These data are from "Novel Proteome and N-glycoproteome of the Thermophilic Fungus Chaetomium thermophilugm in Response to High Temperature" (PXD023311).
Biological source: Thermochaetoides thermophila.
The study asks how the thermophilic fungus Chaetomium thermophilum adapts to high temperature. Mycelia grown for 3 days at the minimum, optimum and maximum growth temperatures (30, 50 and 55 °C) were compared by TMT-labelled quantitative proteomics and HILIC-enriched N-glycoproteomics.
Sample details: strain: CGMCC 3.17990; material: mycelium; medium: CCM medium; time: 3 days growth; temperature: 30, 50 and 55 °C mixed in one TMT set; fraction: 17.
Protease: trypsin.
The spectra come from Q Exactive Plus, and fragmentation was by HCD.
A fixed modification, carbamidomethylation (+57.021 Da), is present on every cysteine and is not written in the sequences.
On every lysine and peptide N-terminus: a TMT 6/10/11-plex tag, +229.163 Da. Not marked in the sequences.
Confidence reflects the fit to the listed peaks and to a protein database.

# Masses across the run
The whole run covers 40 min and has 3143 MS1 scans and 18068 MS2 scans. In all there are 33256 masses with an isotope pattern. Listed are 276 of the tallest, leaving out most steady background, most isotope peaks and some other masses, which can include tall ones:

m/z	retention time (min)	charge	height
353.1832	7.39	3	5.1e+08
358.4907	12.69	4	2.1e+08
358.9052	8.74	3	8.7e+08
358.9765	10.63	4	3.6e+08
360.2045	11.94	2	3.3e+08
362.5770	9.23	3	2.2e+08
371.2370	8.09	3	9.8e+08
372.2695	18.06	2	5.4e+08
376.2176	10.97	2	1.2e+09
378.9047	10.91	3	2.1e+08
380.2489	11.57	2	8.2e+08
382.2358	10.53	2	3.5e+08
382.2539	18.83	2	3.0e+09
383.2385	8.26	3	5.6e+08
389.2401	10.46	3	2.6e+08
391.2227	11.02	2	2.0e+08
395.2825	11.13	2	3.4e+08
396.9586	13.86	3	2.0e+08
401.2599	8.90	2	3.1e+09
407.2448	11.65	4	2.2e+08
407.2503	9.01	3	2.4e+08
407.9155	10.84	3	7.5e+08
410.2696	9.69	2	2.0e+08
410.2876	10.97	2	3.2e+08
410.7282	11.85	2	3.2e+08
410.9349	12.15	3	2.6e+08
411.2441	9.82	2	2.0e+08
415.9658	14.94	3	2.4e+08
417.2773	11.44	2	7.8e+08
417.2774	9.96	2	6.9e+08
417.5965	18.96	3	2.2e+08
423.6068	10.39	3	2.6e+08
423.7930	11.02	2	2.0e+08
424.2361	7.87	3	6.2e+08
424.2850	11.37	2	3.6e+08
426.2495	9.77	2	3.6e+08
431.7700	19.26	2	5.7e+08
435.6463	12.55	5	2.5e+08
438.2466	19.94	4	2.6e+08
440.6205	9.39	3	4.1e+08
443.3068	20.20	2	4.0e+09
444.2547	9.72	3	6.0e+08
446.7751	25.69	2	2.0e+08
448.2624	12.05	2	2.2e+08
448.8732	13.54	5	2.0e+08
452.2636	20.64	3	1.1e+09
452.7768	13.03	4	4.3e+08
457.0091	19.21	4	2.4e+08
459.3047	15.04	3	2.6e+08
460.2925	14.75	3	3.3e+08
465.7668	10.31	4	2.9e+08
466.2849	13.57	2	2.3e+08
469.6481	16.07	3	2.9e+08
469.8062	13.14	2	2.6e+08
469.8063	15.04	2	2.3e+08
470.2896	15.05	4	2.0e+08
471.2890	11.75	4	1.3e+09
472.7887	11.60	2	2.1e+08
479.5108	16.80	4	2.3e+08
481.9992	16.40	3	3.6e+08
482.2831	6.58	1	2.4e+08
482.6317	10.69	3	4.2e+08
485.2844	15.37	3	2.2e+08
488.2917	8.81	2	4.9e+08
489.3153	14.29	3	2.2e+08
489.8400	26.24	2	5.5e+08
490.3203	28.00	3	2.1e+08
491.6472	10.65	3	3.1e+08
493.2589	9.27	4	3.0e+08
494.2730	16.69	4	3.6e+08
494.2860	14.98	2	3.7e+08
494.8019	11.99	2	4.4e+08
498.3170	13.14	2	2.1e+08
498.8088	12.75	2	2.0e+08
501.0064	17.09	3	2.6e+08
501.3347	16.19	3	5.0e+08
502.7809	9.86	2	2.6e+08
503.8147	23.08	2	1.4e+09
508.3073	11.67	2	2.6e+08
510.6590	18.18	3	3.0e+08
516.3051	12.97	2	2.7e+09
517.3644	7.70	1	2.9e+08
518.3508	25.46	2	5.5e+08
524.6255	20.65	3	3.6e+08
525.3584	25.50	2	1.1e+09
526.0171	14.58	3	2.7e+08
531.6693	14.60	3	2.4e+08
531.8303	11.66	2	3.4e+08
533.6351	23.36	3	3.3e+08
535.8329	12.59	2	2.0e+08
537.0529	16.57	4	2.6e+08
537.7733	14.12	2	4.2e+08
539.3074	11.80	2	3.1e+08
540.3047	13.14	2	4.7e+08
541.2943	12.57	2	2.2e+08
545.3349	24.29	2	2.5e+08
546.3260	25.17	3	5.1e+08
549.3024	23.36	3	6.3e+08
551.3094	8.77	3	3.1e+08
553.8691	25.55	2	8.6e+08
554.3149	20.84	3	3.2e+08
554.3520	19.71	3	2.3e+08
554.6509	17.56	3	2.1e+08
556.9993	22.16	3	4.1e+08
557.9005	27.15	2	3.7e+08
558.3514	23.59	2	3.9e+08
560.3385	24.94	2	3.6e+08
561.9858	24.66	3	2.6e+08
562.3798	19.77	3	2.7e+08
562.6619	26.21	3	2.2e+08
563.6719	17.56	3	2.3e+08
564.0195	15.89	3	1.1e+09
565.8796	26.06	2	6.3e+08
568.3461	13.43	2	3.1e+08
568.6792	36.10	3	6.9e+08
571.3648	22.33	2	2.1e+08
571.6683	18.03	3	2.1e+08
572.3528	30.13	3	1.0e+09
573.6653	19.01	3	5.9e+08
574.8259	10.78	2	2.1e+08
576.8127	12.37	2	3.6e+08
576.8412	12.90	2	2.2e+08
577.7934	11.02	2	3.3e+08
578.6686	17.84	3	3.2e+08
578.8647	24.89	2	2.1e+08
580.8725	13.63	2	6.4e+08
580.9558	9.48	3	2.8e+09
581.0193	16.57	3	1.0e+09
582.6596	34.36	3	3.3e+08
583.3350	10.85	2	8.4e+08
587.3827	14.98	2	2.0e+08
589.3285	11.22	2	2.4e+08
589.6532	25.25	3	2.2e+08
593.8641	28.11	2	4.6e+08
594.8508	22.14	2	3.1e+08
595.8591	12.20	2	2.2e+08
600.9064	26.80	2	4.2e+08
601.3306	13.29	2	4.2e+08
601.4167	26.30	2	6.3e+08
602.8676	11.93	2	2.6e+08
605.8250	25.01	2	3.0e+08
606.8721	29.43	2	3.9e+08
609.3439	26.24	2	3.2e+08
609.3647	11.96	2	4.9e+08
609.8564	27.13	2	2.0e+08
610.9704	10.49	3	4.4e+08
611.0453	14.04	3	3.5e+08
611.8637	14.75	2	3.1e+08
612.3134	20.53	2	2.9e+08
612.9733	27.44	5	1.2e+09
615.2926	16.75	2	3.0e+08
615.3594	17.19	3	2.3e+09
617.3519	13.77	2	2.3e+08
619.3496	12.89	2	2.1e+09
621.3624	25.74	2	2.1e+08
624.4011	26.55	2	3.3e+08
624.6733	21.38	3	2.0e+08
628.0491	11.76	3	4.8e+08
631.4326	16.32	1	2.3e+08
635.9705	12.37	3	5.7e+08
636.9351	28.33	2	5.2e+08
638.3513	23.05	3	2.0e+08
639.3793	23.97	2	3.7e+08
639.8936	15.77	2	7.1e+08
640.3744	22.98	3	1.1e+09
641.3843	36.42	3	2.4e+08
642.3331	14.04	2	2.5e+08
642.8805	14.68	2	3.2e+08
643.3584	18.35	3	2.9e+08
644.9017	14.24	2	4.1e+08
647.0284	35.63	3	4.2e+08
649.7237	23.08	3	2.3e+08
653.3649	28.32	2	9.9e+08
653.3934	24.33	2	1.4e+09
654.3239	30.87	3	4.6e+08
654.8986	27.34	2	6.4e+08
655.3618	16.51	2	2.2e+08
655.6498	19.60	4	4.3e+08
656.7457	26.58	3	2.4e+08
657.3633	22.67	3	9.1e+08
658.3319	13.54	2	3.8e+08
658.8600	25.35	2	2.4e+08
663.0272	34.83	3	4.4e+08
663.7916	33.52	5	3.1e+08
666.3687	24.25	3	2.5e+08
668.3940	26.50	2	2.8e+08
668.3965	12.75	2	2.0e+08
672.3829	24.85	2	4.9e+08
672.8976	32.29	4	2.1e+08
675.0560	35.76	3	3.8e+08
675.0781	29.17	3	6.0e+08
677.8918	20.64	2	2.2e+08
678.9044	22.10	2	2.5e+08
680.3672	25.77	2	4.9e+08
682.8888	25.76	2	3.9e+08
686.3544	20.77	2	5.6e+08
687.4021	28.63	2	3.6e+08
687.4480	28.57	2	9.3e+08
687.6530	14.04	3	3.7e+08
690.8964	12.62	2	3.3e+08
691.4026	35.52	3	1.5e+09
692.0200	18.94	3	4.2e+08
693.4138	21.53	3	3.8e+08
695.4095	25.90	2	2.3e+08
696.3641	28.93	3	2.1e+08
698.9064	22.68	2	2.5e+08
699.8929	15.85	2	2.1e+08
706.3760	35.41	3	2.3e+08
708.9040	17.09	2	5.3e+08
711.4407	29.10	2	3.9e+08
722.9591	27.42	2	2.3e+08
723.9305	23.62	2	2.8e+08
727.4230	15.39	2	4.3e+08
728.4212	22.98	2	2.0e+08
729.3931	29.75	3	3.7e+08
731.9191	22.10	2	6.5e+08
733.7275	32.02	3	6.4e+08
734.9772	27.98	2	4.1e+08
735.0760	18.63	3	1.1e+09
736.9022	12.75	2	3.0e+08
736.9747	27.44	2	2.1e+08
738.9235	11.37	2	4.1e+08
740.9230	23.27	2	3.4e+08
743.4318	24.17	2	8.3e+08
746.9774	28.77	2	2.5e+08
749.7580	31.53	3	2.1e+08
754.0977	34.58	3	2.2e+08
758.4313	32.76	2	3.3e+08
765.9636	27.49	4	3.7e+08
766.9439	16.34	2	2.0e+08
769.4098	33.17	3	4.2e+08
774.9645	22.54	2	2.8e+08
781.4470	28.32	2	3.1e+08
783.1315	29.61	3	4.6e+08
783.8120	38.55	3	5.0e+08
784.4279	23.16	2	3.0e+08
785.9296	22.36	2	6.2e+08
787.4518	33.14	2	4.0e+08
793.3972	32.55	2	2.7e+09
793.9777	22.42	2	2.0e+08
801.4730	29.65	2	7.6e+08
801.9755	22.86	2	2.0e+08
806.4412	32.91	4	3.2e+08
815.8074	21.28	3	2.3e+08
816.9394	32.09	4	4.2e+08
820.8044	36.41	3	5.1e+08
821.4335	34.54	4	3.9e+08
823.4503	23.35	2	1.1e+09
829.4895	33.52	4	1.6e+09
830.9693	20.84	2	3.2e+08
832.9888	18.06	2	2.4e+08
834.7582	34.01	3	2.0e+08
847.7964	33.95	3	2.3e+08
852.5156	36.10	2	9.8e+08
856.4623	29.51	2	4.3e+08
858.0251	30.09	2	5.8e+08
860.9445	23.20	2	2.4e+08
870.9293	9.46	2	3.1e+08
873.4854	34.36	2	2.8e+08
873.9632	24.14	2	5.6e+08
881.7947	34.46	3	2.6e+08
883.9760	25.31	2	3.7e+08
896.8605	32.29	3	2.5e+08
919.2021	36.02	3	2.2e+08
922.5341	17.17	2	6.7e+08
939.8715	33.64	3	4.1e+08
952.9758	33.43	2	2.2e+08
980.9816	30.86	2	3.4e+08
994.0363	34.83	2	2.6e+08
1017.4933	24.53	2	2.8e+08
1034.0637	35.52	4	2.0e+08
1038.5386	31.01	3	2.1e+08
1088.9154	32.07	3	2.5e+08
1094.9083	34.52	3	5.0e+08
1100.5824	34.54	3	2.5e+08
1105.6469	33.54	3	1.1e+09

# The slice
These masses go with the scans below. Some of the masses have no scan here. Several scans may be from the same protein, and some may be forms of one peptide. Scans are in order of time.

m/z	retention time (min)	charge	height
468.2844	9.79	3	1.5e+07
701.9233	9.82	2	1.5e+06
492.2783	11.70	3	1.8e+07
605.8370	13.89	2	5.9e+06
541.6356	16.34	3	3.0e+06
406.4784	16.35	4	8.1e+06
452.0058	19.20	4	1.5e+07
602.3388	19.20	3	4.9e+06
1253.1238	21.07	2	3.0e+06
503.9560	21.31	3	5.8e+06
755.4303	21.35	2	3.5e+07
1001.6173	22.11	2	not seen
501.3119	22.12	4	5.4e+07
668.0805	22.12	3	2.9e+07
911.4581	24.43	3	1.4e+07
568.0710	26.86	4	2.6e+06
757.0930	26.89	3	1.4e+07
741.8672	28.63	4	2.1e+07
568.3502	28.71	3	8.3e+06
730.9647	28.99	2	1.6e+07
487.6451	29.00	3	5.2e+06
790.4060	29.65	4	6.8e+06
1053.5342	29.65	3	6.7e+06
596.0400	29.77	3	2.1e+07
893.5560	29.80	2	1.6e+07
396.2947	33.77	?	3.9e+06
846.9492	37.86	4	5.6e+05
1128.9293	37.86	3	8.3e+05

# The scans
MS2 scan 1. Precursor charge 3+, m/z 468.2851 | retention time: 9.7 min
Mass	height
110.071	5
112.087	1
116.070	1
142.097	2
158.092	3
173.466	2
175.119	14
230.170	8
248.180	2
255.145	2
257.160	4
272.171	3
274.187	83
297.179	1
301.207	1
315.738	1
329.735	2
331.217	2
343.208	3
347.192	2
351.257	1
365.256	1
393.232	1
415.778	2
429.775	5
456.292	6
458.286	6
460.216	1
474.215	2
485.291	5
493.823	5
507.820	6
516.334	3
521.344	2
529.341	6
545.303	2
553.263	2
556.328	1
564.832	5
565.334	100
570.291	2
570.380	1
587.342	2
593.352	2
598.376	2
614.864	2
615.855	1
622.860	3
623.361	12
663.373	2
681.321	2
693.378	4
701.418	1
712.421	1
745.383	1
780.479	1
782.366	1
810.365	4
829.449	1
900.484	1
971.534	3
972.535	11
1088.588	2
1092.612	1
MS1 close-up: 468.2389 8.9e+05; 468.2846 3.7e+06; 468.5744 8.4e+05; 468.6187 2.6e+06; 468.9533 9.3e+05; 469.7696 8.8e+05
Fragment assignments:
175.119 → y1
274.187 → y2
545.303 → y5
745.383 → y7
301.207 → b1
329.735 → b2++
365.256 → b3++
429.775 → b4++
458.286 → b5++
507.820 → b6++
565.334 → b7++
614.864 → b8++
158.092 → y1-NH3
257.160 → y2-NH3
556.328 → b7-H2O++
112.087 → imm(R-NH3)
230.170 → cleaved tag
Putative IDs:
* AKAEGVDVR (99%)

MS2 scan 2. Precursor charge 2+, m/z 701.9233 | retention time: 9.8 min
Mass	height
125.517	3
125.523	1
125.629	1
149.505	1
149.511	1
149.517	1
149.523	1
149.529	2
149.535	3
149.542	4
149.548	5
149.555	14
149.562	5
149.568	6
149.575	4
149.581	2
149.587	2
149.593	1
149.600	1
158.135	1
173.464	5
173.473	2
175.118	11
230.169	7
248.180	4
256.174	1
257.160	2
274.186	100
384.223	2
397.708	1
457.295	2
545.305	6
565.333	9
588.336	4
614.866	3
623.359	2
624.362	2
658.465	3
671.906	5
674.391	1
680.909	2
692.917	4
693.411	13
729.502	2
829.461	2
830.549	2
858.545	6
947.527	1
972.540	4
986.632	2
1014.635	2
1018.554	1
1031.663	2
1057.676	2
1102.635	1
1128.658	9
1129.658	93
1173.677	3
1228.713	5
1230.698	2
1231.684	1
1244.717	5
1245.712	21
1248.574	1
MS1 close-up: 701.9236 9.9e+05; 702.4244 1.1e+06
The same neutral mass as scan 1, in a different charge state and at about the same time. The peaks in common include scan 1's b7++, b8++, y1, y2 and y5.
Fragment assignments:
175.118 → y1
274.186 → y2
545.305 → y5
1102.635 → y8
658.465 → b2
729.502 → b3
858.545 → b4
1014.635 → b6
1129.658 → b7
565.333 → b7++
1228.713 → b8
614.866 → b8++
256.174 → y2-H2O
257.160 → y2-NH3
830.549 → a4
986.632 → a6
692.917 → prec-H2O++
693.411 → prec-NH3++
230.169 → cleaved tag
Putative IDs:
* AKAEGVDVR (99%)

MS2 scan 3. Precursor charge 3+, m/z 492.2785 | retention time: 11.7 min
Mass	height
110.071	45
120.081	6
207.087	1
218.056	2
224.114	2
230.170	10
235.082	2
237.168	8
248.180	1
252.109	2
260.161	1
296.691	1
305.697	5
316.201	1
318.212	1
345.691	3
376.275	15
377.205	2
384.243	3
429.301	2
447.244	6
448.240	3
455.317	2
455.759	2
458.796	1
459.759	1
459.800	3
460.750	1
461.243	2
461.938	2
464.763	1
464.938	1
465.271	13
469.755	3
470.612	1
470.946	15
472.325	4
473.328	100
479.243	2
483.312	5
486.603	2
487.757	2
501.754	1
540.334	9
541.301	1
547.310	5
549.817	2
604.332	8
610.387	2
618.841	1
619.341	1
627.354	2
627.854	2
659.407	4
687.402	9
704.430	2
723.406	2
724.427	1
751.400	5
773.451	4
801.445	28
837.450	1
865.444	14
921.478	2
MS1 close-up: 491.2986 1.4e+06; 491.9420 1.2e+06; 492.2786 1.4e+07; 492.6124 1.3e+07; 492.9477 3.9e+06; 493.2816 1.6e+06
Fragment assignments:
376.275 → y1
473.328 → y2
237.168 → y2++
610.387 → y3
305.697 → y3++
724.427 → y4
464.763 → y6++
549.817 → y8++
377.205 → b1
448.240 → b2
547.310 → b3
604.332 → b4
751.400 → b5
865.444 → b6
501.754 → b7++
455.317 → y2-H2O
541.301 → y8-NH3++
384.243 → b2-CH4SO
483.312 → b3-CH4SO
540.334 → b4-CH4SO
687.402 → b5-CH4SO
801.445 → b6-CH4SO
723.406 → a5
837.450 → a6
470.946 → prec-CH4SO+++
486.603 → prec-NH3+++
224.114 → internal NH-CO
252.109 → internal NH
110.071 → imm(H)
120.081 → imm(F)
230.170 → cleaved tag
Putative IDs:
* M(+15.99)AVGFNHPK (99%)

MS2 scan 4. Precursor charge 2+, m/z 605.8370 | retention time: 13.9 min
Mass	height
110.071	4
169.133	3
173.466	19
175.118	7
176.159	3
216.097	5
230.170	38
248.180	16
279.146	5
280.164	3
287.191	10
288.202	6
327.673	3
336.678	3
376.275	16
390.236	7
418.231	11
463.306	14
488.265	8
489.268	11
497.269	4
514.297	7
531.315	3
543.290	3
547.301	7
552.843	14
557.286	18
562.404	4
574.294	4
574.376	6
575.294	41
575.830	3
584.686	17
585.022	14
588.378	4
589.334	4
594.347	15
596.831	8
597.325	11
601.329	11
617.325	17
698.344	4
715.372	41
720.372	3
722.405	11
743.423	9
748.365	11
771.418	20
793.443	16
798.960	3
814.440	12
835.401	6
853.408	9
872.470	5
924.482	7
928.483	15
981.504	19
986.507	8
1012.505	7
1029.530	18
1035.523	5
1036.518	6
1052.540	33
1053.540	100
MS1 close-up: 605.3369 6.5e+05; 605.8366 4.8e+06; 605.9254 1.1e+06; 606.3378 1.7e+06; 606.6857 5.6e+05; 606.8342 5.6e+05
Fragment assignments:
376.275 → y1
463.306 → y2
594.347 → y3
722.405 → y4
793.443 → y5
924.482 → y6
287.191 → b1
418.231 → b2
489.268 → b3
617.325 → b4
748.365 → b5
835.401 → b6
390.236 → a2
589.334 → a4
720.372 → a5
596.831 → prec-H2O++
597.325 → prec-NH3++
230.170 → cleaved tag
Putative IDs:
* GMAQMSK (99%)

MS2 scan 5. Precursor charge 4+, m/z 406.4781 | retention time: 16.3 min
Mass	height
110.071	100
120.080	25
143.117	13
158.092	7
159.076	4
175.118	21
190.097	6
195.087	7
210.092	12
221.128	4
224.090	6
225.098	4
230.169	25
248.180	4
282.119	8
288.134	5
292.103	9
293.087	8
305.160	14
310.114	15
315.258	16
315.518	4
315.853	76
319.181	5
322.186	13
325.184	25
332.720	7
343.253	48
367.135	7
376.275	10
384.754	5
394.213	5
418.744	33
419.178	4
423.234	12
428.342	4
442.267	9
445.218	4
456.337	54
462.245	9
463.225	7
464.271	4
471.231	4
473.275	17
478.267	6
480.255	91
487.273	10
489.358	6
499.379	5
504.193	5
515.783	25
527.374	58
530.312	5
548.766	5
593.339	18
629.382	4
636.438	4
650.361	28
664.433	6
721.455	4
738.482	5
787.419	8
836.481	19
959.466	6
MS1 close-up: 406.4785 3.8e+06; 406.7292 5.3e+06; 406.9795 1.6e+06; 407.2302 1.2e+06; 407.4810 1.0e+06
Fragment assignments:
175.118 → y1
322.186 → y2
423.234 → y3
480.255 → y4
593.339 → y5
650.361 → y6
787.419 → y7
394.213 → y7++
959.466 → y9
548.766 → y10++
343.253 → b1
456.337 → b2
527.374 → b3
664.433 → b4
332.720 → b4++
721.455 → b5
836.481 → b6
418.744 → b6++
487.273 → b7++
325.184 → b7+++
515.783 → b8++
158.092 → y1-NH3
305.160 → y2-NH3
462.245 → y4-H2O
463.225 → y4-NH3
471.231 → y9-H2O++
478.267 → b7-H2O++
315.258 → a1
428.342 → a2
499.379 → a3
636.438 → a4
159.076 → internal GT
195.087 → internal HG
310.114 → internal HGD
367.135 → internal GDHG
110.071 → imm(H)
120.080 → imm(F)
230.169 → cleaved tag
Putative IDs:
* ILAHGDHGLGTFR (99%)

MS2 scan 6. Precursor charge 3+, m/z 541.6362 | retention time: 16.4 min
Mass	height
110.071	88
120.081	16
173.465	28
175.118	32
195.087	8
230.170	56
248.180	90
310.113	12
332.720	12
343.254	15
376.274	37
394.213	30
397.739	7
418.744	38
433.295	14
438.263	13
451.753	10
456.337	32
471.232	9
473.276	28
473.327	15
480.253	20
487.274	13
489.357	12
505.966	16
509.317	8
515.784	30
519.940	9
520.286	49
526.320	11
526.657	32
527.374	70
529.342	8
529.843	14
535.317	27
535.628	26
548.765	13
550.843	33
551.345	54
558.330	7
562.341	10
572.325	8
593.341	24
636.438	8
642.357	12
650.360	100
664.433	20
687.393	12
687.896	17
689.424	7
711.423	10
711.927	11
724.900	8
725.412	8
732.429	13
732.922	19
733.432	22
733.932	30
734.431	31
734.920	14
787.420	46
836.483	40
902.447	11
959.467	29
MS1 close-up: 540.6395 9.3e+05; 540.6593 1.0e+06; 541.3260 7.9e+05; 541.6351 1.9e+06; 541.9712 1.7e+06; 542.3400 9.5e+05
Same neutral mass as scan 5, at another charge and at about the same time. The peaks in common include scan 5's y1, y4, y5, y6, y7, y7++, y9 and y10++.
Fragment assignments:
175.118 → y1
480.253 → y4
593.341 → y5
650.360 → y6
787.420 → y7
394.213 → y7++
902.447 → y8
959.467 → y9
548.765 → y10++
343.254 → b1
456.337 → b2
527.374 → b3
664.433 → b4
332.720 → b4++
836.483 → b6
418.744 → b6++
487.274 → b7++
515.784 → b8++
572.325 → b9++
724.900 → b12++
471.232 → y9-H2O++
642.357 → b11-H2O++
636.438 → a4
535.628 → prec-H2O+++
195.087 → internal HG
310.113 → internal HGD
110.071 → imm(H)
120.081 → imm(F)
230.170 → cleaved tag
Putative IDs:
* ILAHGDHGLGTFR (99%)

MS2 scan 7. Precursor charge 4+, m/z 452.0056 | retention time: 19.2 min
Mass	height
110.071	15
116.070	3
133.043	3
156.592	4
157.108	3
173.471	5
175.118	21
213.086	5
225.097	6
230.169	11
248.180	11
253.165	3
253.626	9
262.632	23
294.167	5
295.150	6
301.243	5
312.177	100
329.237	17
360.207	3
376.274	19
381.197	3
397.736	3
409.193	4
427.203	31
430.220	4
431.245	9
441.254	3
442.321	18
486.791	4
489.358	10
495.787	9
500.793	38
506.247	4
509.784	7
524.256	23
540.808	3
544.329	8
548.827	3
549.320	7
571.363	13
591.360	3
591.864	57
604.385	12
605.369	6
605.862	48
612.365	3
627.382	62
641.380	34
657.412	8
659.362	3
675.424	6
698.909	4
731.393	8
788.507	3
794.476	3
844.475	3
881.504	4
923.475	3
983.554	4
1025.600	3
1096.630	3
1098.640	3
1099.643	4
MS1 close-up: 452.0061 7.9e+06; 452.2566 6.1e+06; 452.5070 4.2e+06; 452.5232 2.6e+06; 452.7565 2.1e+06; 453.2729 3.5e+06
Fragment assignments:
175.118 → y1
312.177 → y2
156.592 → y2++
427.203 → y3
524.256 → y4
262.632 → y4++
329.237 → b1
442.321 → b2
571.363 → b3
731.393 → b4
844.475 → b5
500.793 → b6++
549.320 → b7++
605.862 → b8++
641.380 → b9++
157.108 → y1-H2O
294.167 → y2-H2O
295.150 → y2-NH3
409.193 → y3-H2O
506.247 → y4-H2O
983.554 → b6-NH3
540.808 → b7-NH3++
301.243 → a1
213.086 → internal PN(+0.98)
430.220 → internal CIR
110.071 → imm(H)
133.043 → imm(C(cam))
230.169 → cleaved tag
Putative IDs:
* VLECIRPLAPN(+0.98)HR (99%)

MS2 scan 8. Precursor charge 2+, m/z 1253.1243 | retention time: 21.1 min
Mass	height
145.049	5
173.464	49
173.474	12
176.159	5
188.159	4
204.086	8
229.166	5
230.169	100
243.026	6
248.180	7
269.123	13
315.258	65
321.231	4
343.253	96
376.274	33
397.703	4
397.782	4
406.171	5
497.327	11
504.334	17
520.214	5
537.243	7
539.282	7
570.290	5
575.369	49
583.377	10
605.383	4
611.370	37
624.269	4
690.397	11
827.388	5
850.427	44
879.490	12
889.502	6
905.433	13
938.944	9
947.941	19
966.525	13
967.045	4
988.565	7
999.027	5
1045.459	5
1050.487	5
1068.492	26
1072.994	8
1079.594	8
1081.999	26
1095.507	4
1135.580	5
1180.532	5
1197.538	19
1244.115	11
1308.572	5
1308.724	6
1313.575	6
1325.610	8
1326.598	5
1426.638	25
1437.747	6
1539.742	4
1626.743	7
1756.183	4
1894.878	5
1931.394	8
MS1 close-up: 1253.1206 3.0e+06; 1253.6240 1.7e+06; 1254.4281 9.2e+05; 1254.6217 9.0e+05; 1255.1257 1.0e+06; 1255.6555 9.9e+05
Fragment assignments:
376.274 → y1
504.334 → y2
575.369 → y3
690.397 → y4
850.427 → y5
1068.492 → y6
1197.538 → y7
1325.610 → y8
1426.638 → y9
1539.742 → y10
1626.743 → y11
1894.878 → y14
947.941 → y14++
1081.999 → y17++
343.253 → b1
497.327 → b3
611.370 → b4
879.490 → b7
966.525 → b8
1079.594 → b9
1437.747 → b12
1050.487 → y6-H2O
1308.572 → y8-NH3
938.944 → y14-H2O++
1072.994 → y17-H2O++
315.258 → a1
583.377 → a4
1244.115 → prec-H2O++
269.123 → internal PGN
537.243 → internal PGNPGN
570.290 → internal PGNSIT
230.169 → cleaved tag
Putative IDs:
* IPGNPGNSITQEW(+31.99)CDAQK (90%)

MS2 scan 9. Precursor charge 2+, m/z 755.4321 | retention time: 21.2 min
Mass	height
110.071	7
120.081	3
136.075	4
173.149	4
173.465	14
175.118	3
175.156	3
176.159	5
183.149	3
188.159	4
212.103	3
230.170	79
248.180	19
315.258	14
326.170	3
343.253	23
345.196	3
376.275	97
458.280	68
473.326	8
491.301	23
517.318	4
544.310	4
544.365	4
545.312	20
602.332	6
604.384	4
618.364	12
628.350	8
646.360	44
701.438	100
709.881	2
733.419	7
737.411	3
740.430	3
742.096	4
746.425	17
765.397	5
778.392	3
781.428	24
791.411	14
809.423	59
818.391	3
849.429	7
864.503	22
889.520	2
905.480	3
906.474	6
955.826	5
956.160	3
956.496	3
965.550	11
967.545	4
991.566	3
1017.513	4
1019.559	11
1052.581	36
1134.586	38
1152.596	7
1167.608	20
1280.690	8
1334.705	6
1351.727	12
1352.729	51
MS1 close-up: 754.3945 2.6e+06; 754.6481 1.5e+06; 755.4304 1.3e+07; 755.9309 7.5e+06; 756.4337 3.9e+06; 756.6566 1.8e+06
Fragment assignments:
376.275 → y1
491.301 → y2
604.384 → y3
701.438 → y4
864.503 → y5
965.550 → y6
1052.581 → y7
1167.608 → y8
343.253 → b1
458.280 → b2
545.312 → b3
646.360 → b4
809.423 → b5
906.474 → b6
1019.559 → b7
1134.586 → b8
628.350 → b4-H2O
791.411 → b5-H2O
315.258 → a1
517.318 → a3
618.364 → a4
781.428 → a5
991.566 → a7
746.425 → prec-H2O++
326.170 → internal PID
136.075 → imm(Y)
230.170 → cleaved tag
Putative IDs:
* LDSTYPIDK (99%)

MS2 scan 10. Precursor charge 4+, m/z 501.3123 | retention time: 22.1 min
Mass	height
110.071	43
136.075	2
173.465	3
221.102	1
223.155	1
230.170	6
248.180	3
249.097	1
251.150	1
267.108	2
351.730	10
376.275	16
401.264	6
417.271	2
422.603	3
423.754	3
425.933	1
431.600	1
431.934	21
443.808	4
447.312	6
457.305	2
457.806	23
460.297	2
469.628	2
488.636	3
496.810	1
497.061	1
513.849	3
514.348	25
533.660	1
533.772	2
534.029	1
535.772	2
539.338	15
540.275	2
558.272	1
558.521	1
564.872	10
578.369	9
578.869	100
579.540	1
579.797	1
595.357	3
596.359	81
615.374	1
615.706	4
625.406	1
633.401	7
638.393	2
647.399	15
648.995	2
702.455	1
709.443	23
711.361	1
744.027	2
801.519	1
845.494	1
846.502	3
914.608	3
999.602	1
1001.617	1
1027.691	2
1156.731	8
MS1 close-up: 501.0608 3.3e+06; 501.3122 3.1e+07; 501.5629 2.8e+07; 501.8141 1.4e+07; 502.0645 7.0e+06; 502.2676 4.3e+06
Fragment assignments:
376.275 → y1
539.338 → y2
596.359 → y3
709.443 → y4
846.502 → y5
423.754 → y5++
702.455 → b2
351.730 → b2++
801.519 → b3
401.264 → b3++
914.608 → b4
457.806 → b4++
1027.691 → b5
514.348 → b5++
1156.731 → b6
578.869 → b6++
647.399 → b7++
431.934 → b7+++
469.628 → b8+++
488.636 → b9+++
638.393 → b7-H2O++
496.810 → prec-H2O++++
497.061 → prec-NH3++++
1001.617 → prec++
223.155 → internal HL-CO
249.097 → internal EH-H2O
251.150 → internal HL
267.108 → internal EH
110.071 → imm(H)
136.075 → imm(Y)
230.170 → cleaved tag
Putative IDs:
* KDVLIEHLGYK (99%)

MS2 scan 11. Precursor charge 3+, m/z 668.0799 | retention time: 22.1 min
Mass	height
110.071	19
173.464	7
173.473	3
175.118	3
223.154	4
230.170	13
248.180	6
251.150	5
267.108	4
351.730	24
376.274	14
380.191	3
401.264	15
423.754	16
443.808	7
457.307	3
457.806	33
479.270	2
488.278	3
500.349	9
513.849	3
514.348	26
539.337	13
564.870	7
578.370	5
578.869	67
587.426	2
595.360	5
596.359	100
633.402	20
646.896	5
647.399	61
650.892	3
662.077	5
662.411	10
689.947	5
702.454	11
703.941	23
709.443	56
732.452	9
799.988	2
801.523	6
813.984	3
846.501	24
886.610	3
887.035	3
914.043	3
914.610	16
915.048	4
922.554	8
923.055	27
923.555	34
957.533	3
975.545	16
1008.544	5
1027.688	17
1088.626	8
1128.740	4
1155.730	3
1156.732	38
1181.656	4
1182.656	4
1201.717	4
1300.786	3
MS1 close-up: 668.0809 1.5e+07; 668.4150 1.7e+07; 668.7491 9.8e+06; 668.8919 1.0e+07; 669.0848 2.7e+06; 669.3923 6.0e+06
The same neutral mass as scan 10, in a different charge state and at about the same time. The peaks in common include that scan's b6++, b7++, y1, y2, y3, y4, y5 and y5++.
Fragment assignments:
376.274 → y1
539.337 → y2
596.359 → y3
709.443 → y4
846.501 → y5
423.754 → y5++
975.545 → y6
488.278 → y6++
1088.626 → y7
1201.717 → y8
1300.786 → y9
650.892 → y9++
587.426 → b1
702.454 → b2
351.730 → b2++
801.523 → b3
401.264 → b3++
914.610 → b4
457.806 → b4++
1027.688 → b5
514.348 → b5++
1156.732 → b6
578.869 → b6++
647.399 → b7++
703.941 → b8++
732.452 → b9++
813.984 → b10++
957.533 → y6-H2O
479.270 → y6-H2O++
886.610 → a4
1128.740 → a6
662.077 → prec-H2O+++
662.411 → prec-NH3+++
223.154 → internal HL-CO
251.150 → internal HL
267.108 → internal EH
380.191 → internal IEH
110.071 → imm(H)
230.170 → cleaved tag
Putative IDs:
* KDVLIEHLGYK (99%)

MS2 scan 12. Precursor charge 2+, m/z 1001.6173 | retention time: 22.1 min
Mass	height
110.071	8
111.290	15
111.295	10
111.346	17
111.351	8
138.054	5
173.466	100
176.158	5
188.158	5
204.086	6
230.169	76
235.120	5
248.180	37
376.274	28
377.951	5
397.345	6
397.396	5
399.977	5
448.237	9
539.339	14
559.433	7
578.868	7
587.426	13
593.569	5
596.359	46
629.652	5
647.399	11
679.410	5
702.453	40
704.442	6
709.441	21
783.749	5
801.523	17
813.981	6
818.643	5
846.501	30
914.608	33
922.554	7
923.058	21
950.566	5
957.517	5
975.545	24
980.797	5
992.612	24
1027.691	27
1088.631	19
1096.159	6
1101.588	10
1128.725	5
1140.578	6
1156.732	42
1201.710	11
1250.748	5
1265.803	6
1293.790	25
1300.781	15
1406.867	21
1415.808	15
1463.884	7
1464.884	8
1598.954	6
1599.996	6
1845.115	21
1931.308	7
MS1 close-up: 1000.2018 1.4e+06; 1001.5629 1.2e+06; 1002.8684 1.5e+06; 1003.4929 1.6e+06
The same neutral mass as scan 10, in a different charge state and at about the same time. Shared peaks include that scan's b6, b6++, b7++, y1, y2, y3, y4 and y5.
Fragment assignments:
376.274 → y1
539.339 → y2
596.359 → y3
709.441 → y4
846.501 → y5
975.545 → y6
1088.631 → y7
1201.710 → y8
1300.781 → y9
1415.808 → y10
587.426 → b1
702.453 → b2
801.523 → b3
914.608 → b4
1027.691 → b5
1156.732 → b6
578.868 → b6++
1293.790 → b7
647.399 → b7++
1406.867 → b8
1463.884 → b9
813.981 → b10++
559.433 → a1
1265.803 → a7
992.612 → prec-H2O++
110.071 → imm(H)
230.169 → cleaved tag
1464.884 → b9 iso1
Putative IDs:
* KDVLIEHLGYK (99%)

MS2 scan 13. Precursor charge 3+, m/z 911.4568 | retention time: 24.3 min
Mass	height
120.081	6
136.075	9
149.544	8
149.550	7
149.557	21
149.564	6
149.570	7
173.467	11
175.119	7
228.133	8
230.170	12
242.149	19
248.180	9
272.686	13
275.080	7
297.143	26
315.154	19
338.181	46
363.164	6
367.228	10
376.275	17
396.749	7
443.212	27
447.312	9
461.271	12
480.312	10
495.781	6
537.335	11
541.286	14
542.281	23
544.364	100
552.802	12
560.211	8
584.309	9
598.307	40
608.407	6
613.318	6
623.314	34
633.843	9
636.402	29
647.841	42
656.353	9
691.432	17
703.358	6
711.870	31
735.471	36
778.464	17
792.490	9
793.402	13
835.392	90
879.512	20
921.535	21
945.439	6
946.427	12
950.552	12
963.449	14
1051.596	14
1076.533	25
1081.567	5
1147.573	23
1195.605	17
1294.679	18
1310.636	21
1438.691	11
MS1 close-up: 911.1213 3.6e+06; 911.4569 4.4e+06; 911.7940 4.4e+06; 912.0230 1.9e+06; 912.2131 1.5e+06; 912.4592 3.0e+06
Fragment assignments:
175.119 → y1
338.181 → y2
623.314 → y5
835.392 → y7
963.449 → y8
1076.533 → y9
1147.573 → y10
1310.636 → y11
1438.691 → y12
367.228 → b1
480.312 → b2
537.335 → b3
636.402 → b4
735.471 → b5
792.490 → b6
396.749 → b6++
921.535 → b7
461.271 → b7++
1081.567 → b8
541.286 → b8++
1195.605 → b9
598.307 → b9++
1294.679 → b10
647.841 → b10++
711.870 → b11++
793.402 → b12++
945.439 → y8-H2O
946.427 → y8-NH3
703.358 → b11-NH3++
608.407 → a4
228.133 → internal VQ
242.149 → internal LQ
275.080 → internal CN
363.164 → internal QYA
136.075 → imm(Y)
230.170 → cleaved tag
Putative IDs:
* HLGVVGECNVQYALQPDGLDYR (99%)

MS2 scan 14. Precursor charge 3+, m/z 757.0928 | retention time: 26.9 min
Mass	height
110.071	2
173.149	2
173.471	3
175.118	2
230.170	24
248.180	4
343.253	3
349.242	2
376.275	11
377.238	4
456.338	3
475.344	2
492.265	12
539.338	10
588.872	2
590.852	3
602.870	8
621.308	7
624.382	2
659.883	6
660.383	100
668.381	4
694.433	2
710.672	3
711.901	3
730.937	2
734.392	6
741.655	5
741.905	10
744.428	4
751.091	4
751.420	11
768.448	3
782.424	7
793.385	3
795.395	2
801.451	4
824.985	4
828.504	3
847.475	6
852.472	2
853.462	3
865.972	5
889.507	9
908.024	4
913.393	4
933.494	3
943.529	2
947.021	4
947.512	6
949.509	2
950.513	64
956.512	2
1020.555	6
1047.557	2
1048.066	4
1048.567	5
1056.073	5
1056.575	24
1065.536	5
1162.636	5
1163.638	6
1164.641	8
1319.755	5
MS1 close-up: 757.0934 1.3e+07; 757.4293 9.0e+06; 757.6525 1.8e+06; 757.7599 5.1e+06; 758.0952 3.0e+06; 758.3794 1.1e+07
Fragment assignments:
376.275 → y1
539.338 → y2
668.381 → y3
782.424 → y4
853.462 → y5
950.513 → y6
1065.536 → y7
711.901 → y8++
768.448 → y9++
824.985 → y10++
889.507 → y11++
947.021 → y12++
377.238 → b1
492.265 → b2
621.308 → b3
734.392 → b4
847.475 → b5
602.870 → b6++
1319.755 → b7
660.383 → b7++
744.428 → b9++
801.451 → b10++
865.972 → b11++
933.494 → y6-NH3
349.242 → a1
751.091 → prec-H2O+++
751.420 → prec-NH3+++
230.170 → cleaved tag
Putative IDs:
* FDELLKDPANEYK (99%)

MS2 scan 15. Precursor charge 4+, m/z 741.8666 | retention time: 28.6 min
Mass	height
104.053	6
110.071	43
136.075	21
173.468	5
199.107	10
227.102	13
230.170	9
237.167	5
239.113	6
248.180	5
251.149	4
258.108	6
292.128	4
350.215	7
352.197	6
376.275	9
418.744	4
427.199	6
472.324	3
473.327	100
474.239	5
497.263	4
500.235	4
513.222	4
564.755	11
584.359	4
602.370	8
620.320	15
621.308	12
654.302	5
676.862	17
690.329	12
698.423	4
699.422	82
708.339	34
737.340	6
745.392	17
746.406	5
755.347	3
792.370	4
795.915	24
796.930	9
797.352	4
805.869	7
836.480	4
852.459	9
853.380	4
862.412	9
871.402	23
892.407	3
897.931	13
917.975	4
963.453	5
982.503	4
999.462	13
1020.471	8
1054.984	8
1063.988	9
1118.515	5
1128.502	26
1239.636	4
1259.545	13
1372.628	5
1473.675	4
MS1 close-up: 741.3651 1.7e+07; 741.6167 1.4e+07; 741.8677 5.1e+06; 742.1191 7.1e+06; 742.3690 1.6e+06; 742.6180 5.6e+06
Fragment assignments:
376.275 → y1
473.327 → y2
237.167 → y2++
602.370 → y3
699.422 → y4
350.215 → y4++
836.480 → y5
418.744 → y5++
1239.636 → y9
620.320 → y9++
676.862 → y10++
745.392 → y11++
497.263 → y11+++
795.915 → y12++
852.459 → y13++
917.975 → y14++
982.503 → y15++
474.239 → b2
621.308 → b3
708.339 → b4
871.402 → b5
999.462 → b6
1128.502 → b7
1259.545 → b8
1372.628 → b9
1473.675 → b10
805.869 → b11++
862.412 → b12++
897.931 → b13++
963.453 → b14++
1020.471 → b15++
1063.988 → b16++
755.347 → b17+++
584.359 → y3-H2O
690.329 → b4-H2O
797.352 → b11-NH3++
1054.984 → b16-H2O++
199.107 → internal PE-CO
227.102 → internal PE
239.113 → internal TH
251.149 → internal HL
258.108 → internal QE
292.128 → internal YQ
352.197 → internal ITH
104.053 → imm(M)
110.071 → imm(H)
136.075 → imm(Y)
230.170 → cleaved tag
Putative IDs:
* DEFSYQEMITHLAMNSHPEPK via the M+2 peak (99%)

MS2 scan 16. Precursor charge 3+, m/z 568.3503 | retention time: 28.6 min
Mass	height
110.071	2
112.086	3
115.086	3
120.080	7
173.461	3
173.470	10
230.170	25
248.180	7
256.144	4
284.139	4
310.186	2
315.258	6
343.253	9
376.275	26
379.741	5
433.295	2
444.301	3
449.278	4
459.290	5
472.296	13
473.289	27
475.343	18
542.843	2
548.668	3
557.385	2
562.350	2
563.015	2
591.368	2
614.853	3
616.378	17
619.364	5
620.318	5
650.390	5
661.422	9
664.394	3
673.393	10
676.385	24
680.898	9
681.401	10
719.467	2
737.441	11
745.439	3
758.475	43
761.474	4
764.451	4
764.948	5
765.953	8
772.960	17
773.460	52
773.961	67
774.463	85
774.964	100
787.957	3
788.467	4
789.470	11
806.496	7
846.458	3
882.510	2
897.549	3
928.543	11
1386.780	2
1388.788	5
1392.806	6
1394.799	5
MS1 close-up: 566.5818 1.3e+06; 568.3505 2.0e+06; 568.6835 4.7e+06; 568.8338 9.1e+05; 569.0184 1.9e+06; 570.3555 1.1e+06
Fragment assignments:
376.275 → y1
475.343 → y2
661.422 → y3
758.475 → y4
379.741 → y4++
542.843 → y7++
616.378 → y8++
680.898 → y9++
343.253 → b1
472.296 → b2
619.364 → b3
676.385 → b4
789.470 → b5
473.289 → b6++
614.853 → b8++
664.394 → b9++
897.549 → y5-NH3
449.278 → y5-NH3++
928.543 → b6-NH3
315.258 → a1
444.301 → a2
591.368 → a3
761.474 → a5
562.350 → prec-H2O+++
112.086 → imm(R-NH3)
120.080 → imm(F)
230.170 → cleaved tag
681.401 → y9++ iso1
Putative IDs:
* LEFGIRPWVK (99%)

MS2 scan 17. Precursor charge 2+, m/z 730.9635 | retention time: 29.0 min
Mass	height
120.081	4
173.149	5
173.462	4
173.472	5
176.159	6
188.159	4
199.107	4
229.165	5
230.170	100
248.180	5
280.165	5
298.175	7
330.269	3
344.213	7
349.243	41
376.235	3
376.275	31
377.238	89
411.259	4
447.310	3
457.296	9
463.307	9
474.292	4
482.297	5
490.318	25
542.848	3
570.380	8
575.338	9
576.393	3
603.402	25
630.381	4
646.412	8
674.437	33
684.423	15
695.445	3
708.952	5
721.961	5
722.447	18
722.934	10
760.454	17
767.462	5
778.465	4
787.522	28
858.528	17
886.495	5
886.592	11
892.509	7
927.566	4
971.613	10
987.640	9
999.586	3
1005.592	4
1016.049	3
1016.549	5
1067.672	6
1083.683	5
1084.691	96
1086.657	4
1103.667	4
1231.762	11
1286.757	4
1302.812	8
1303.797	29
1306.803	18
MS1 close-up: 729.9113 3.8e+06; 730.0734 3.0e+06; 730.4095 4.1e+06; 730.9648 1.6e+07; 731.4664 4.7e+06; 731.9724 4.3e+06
Fragment assignments:
376.275 → y1
490.318 → y2
603.402 → y3
674.437 → y4
787.522 → y5
886.592 → y6
987.640 → y7
1084.691 → y8
542.848 → y8++
377.238 → b1
474.292 → b2
575.338 → b3
858.528 → b6
971.613 → b7
1067.672 → y8-NH3
349.243 → a1
721.961 → prec-H2O++
722.447 → prec-NH3++
199.107 → internal PT
280.165 → internal PTV-H2O
298.175 → internal PTV
411.259 → internal PTVI
482.297 → internal PTVIA
120.081 → imm(F)
230.170 → cleaved tag
Putative IDs:
* FPTVIALNK (99%)

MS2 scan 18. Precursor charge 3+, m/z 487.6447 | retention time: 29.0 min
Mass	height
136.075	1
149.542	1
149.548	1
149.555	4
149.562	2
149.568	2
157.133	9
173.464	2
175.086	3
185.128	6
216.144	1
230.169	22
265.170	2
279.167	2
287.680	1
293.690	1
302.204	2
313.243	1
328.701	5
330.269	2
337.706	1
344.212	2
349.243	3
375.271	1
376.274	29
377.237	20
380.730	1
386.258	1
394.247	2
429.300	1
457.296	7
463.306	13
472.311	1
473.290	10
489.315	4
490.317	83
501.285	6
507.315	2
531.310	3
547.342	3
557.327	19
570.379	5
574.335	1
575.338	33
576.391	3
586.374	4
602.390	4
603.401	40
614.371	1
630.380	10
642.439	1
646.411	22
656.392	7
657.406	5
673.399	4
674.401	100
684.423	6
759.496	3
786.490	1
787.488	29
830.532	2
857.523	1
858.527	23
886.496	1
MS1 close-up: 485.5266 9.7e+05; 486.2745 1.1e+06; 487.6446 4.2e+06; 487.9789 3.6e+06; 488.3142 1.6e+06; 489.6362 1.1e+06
The same neutral mass as scan 17, in a different charge state and at about the same time. Recurring here: that scan's b1, b3, b6, y1, y2 and y3.
Fragment assignments:
376.274 → y1
490.317 → y2
603.401 → y3
302.204 → y3++
377.237 → b1
575.338 → b3
674.401 → b4
787.488 → b5
858.527 → b6
473.290 → y2-NH3
586.374 → y3-NH3
293.690 → y3-NH3++
657.406 → y4-NH3
557.327 → b3-H2O
656.392 → b4-H2O
349.243 → a1
547.342 → a3
646.411 → a4
759.496 → a5
830.532 → a6
157.133 → internal IA-CO
185.128 → internal IA
230.169 → cleaved tag
Putative IDs:
* FPTVIALNK (99%)

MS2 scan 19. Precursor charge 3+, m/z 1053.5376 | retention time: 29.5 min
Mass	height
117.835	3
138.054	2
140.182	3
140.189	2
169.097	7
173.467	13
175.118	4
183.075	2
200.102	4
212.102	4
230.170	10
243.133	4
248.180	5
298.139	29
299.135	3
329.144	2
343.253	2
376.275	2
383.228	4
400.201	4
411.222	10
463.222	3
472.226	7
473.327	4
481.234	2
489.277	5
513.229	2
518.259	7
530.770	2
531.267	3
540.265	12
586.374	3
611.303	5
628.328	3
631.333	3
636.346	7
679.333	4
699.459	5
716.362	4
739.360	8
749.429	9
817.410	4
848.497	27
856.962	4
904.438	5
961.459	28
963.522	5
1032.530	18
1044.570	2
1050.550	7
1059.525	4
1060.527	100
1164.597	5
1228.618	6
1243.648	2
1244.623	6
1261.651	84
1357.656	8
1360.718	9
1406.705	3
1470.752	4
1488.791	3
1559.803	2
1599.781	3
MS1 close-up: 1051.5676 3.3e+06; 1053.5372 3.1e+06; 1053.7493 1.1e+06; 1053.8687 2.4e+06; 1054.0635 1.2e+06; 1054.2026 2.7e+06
Fragment assignments:
175.118 → y1
489.277 → y4
636.346 → y5
749.429 → y6
848.497 → y7
963.522 → y8
1050.550 → y9
1164.597 → y10
1261.651 → y11
631.333 → y11++
1360.718 → y12
1488.791 → y13
1559.803 → y14
518.259 → b3
716.362 → b5
817.410 → b6
904.438 → b7
961.459 → b8
1060.527 → b9
1228.618 → b11
1357.656 → b12
1470.752 → b13
1599.781 → b14
1243.648 → y11-H2O
1244.623 → y11-NH3
1032.530 → a9
169.097 → internal PA
200.102 → internal AQ
212.102 → internal PN
243.133 → internal EI
298.139 → internal PAE
299.135 → internal PNS
329.144 → internal EAQ
411.222 → internal PAEI
513.229 → internal PNSN(+0.98)V
540.265 → internal PAEIE
611.303 → internal PAEIEA
230.170 → cleaved tag
Putative IDs:
* GACPTTSGVPAEIEAQVPNSN(+0.98)VIFSNIR (99%)

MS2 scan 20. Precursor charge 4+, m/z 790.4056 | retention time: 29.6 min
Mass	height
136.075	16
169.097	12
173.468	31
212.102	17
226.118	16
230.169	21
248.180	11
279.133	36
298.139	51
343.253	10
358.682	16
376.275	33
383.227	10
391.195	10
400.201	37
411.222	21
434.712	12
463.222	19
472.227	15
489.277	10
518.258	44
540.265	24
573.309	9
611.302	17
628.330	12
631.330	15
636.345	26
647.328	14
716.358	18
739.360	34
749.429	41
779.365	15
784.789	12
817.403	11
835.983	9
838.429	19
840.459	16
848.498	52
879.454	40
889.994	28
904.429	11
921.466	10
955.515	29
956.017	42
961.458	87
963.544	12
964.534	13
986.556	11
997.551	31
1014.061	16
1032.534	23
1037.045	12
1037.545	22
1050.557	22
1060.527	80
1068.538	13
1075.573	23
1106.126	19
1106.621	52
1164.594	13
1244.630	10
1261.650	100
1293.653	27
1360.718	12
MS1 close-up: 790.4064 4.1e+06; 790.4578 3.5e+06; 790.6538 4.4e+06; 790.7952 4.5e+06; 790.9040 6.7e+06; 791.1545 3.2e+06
The same neutral mass as scan 19, in a different charge state and at about the same time. Recurring here: that scan's y5, y6, y7, y9, y10, y11, y11++ and y12.
Fragment assignments:
489.277 → y4
636.345 → y5
749.429 → y6
848.498 → y7
1050.557 → y9
1164.594 → y10
1261.650 → y11
631.330 → y11++
1360.718 → y12
518.258 → b3
716.358 → b5
817.403 → b6
904.429 → b7
961.458 → b8
1060.527 → b9
1244.630 → y11-NH3
1032.534 → a9
298.139 → internal PAE
411.222 → internal PAEI
540.265 → internal PAEIE
611.302 → internal PAEIEA
230.169 → cleaved tag
Putative IDs:
* GACPTTSGVPAEIEAQVPNSN(+0.98)VIFSNIR (95%)

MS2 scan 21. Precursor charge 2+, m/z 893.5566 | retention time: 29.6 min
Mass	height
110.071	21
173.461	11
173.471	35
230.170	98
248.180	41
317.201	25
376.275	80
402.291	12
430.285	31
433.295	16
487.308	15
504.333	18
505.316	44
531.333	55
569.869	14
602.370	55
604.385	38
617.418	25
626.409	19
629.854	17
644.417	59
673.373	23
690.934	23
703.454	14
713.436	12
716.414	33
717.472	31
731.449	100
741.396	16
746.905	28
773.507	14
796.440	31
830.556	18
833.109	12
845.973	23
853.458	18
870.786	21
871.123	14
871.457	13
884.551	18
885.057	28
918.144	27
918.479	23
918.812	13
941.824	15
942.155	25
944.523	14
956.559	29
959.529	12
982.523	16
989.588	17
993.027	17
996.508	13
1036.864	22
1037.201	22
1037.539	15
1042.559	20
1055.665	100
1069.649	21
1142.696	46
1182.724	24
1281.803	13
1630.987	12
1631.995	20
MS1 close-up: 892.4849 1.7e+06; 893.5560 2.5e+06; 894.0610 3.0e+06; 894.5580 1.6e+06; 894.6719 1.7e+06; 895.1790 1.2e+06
Fragment assignments:
376.275 → y1
505.316 → y2
604.385 → y3
717.472 → y4
830.556 → y5
1055.665 → y7
1142.696 → y8
317.201 → b1
430.285 → b2
531.333 → b3
644.417 → b4
731.449 → b5
956.559 → b7
1069.649 → b8
1182.724 → b9
1281.803 → b10
487.308 → y2-H2O
626.409 → b4-H2O
713.436 → b5-H2O
402.291 → a2
703.454 → a5
884.551 → prec-H2O++
230.170 → cleaved tag
885.057 → prec-H2O++ iso1
Putative IDs:
* SLTLSPQILVEK (99%)

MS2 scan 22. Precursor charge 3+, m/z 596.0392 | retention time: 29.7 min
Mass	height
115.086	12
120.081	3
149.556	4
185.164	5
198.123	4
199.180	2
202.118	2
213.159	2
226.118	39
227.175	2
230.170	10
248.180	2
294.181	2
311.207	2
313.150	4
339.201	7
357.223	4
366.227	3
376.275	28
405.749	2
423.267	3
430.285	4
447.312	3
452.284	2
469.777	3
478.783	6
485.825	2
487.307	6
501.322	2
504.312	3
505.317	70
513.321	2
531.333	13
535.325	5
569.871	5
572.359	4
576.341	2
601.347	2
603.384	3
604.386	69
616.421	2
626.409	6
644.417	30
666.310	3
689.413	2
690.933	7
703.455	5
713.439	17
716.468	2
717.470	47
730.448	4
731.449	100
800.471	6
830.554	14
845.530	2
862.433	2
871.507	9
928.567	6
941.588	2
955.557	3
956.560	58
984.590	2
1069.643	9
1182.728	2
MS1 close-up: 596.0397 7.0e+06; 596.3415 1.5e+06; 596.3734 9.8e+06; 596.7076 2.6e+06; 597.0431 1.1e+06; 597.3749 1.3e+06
Same neutral mass as scan 21, in a different charge state and at about the same time. The peaks in common include scan 21's b7, b8, b9, y1, y2, y3, y4 and y5.
Fragment assignments:
376.275 → y1
505.317 → y2
604.386 → y3
717.470 → y4
830.554 → y5
430.285 → b2
531.333 → b3
644.417 → b4
731.449 → b5
956.560 → b7
1069.643 → b8
1182.728 → b9
487.307 → y2-H2O
294.181 → y3-NH3++
941.588 → y6-NH3
513.321 → b3-H2O
626.409 → b4-H2O
713.439 → b5-H2O
616.421 → a4
703.455 → a5
928.567 → a7
185.164 → internal LV-CO
198.123 → internal PQ-CO
199.180 → internal IL-CO
213.159 → internal LV
226.118 → internal PQ
227.175 → internal IL
313.150 → internal SPQ
339.201 → internal PQI
452.284 → internal PQIL
230.170 → cleaved tag
Putative IDs:
* SLTLSPQILVEK (99%)

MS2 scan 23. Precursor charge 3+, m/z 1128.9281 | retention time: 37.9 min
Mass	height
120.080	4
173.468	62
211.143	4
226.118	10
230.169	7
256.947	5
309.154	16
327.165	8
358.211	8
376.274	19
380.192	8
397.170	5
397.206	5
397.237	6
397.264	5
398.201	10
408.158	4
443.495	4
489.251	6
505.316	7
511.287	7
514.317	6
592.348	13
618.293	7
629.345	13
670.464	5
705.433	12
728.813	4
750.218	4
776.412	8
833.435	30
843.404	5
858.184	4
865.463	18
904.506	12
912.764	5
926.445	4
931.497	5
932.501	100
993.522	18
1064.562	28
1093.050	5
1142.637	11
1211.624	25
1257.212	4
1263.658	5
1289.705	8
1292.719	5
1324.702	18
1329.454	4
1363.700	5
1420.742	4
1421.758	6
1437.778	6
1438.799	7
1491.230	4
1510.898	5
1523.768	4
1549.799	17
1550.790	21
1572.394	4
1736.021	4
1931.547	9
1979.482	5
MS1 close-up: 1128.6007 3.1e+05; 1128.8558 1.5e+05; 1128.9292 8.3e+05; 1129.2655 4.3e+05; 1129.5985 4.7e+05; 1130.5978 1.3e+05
Fragment assignments:
376.274 → y1
505.316 → y2
592.348 → y3
705.433 → y4
865.463 → y5
993.522 → y6
1064.562 → y7
1211.624 → y8
1324.702 → y9
514.317 → b3
629.345 → b4
776.412 → b5
833.435 → b6
932.501 → b7
1142.637 → b9
1289.705 → b10
1420.742 → b11
1549.799 → b12
397.237 → b2-H2O
904.506 → a7
211.143 → internal PL
226.118 → internal PQ
309.154 → internal PQT-H2O
327.165 → internal PQT
358.211 → internal PLF
398.201 → internal PQTA
408.158 → internal FME
489.251 → internal PLFM
511.287 → internal PQTAI
618.293 → internal PLFME
120.080 → imm(F)
230.169 → cleaved tag
1550.790 → b12 iso1
Putative IDs:
* NAVDFGVPLFMEPQTAILFAQCLSEK via the M+1 peak (98%)

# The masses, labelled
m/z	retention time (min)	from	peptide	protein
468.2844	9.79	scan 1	AKAEGVDVR	Glutamate pyruvate transaminase (G0S8Z8)
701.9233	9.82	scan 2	AKAEGVDVR	Glutamate pyruvate transaminase (G0S8Z8)
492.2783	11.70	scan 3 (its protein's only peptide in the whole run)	M(+15.99)AVGFNHPK	Spermidine synthase-like protein (G0SE62) (rests on one peptide)
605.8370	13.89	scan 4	GMAQMSK	Glucanase (G0S477)
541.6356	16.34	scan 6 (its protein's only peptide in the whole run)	ILAHGDHGLGTFR	Alpha-acetolactate decarboxylase (G0S2Z2) (rests on one peptide)
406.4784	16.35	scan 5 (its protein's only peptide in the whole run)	ILAHGDHGLGTFR	Alpha-acetolactate decarboxylase (G0S2Z2) (rests on one peptide)
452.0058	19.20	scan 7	VLECIRPLAPN(+0.98)HR	trimethyllysine dioxygenase (G0SGT3)
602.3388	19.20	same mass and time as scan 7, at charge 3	VLECIRPLAPN(+0.98)HR	trimethyllysine dioxygenase (G0SGT3)
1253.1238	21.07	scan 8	IPGNPGNSITQEW(+31.99)CDAQK	Glucanase (G0S477)
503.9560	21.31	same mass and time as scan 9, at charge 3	LDSTYPIDK	Glucanase (G0S477)
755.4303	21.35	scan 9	LDSTYPIDK	Glucanase (G0S477)
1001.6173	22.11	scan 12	KDVLIEHLGYK	Glutamate pyruvate transaminase (G0S8Z8)
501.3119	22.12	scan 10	KDVLIEHLGYK	Glutamate pyruvate transaminase (G0S8Z8)
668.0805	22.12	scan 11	KDVLIEHLGYK	Glutamate pyruvate transaminase (G0S8Z8)
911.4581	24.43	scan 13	HLGVVGECNVQYALQPDGLDYR	Carbamoyl phosphate synthase arginine-specific large chain, mitochondrial (G0S0B3)
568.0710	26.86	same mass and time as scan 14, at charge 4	FDELLKDPANEYK	trimethyllysine dioxygenase (G0SGT3)
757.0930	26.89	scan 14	FDELLKDPANEYK	trimethyllysine dioxygenase (G0SGT3)
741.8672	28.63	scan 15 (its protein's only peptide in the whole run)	DEFSYQEMITHLAMNSHPEPK via the M+2 peak	Spermidine synthase-like protein (G0SE62) (rests on one peptide)
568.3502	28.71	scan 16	LEFGIRPWVK	Carbamoyl phosphate synthase arginine-specific large chain, mitochondrial (G0S0B3)
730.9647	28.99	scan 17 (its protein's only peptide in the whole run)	FPTVIALNK	Putative GTP-binding protein (G0SDR3) (rests on one peptide)
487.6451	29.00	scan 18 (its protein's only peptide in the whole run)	FPTVIALNK	Putative GTP-binding protein (G0SDR3) (rests on one peptide)
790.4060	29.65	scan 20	GACPTTSGVPAEIEAQVPNSN(+0.98)VIFSNIR	Glucanase (G0S477)
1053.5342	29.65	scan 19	GACPTTSGVPAEIEAQVPNSN(+0.98)VIFSNIR	Glucanase (G0S477)
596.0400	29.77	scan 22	SLTLSPQILVEK	Carbamoyl phosphate synthase arginine-specific large chain, mitochondrial (G0S0B3)
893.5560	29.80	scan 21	SLTLSPQILVEK	Carbamoyl phosphate synthase arginine-specific large chain, mitochondrial (G0S0B3)
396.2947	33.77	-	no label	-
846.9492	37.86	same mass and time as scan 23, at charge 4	NAVDFGVPLFMEPQTAILFAQCLSEK via the M+1 peak	Carbamoyl phosphate synthase arginine-specific large chain, mitochondrial (G0S0B3)
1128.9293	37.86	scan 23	NAVDFGVPLFMEPQTAILFAQCLSEK via the M+1 peak	Carbamoyl phosphate synthase arginine-specific large chain, mitochondrial (G0S0B3)

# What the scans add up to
- Scans 1, 2, 10, 11 and 12: 2 peptides of Glutamate pyruvate transaminase (CTHT_0044020, G0S8Z8, Chaetomium thermophilum). These scans cover residues 89-99 and 220-228 of its 488 residues.
- Scans 3 and 15: 2 peptides of Spermidine synthase-like protein (CTHT_0062570, G0SE62, Chaetomium thermophilum). These scans cover residues 71-91 and 136-144 of its 296 residues.
- Scans 4, 8, 9, 19 and 20: 4 peptides of Glucanase (CTHT_0031000, G0S477, Chaetomium thermophilum). These scans cover residues 340-357, 371-377, 400-408 and 417-444 of its 530 residues.
- Scans 7 and 14: 2 peptides of trimethyllysine dioxygenase (CTHT_0067480, G0SGT3, Chaetomium thermophilum). These scans cover residues 96-108 and 409-421 of its 480 residues.
- Scans 13, 16, 21, 22 and 23: 4 peptides of Carbamoyl phosphate synthase arginine-specific large chain, mitochondrial (CTHT_0009410, G0S0B3, Chaetomium thermophilum). These scans cover residues 279-290, 356-377, 593-602 and 1266-1291 of its 1314 residues.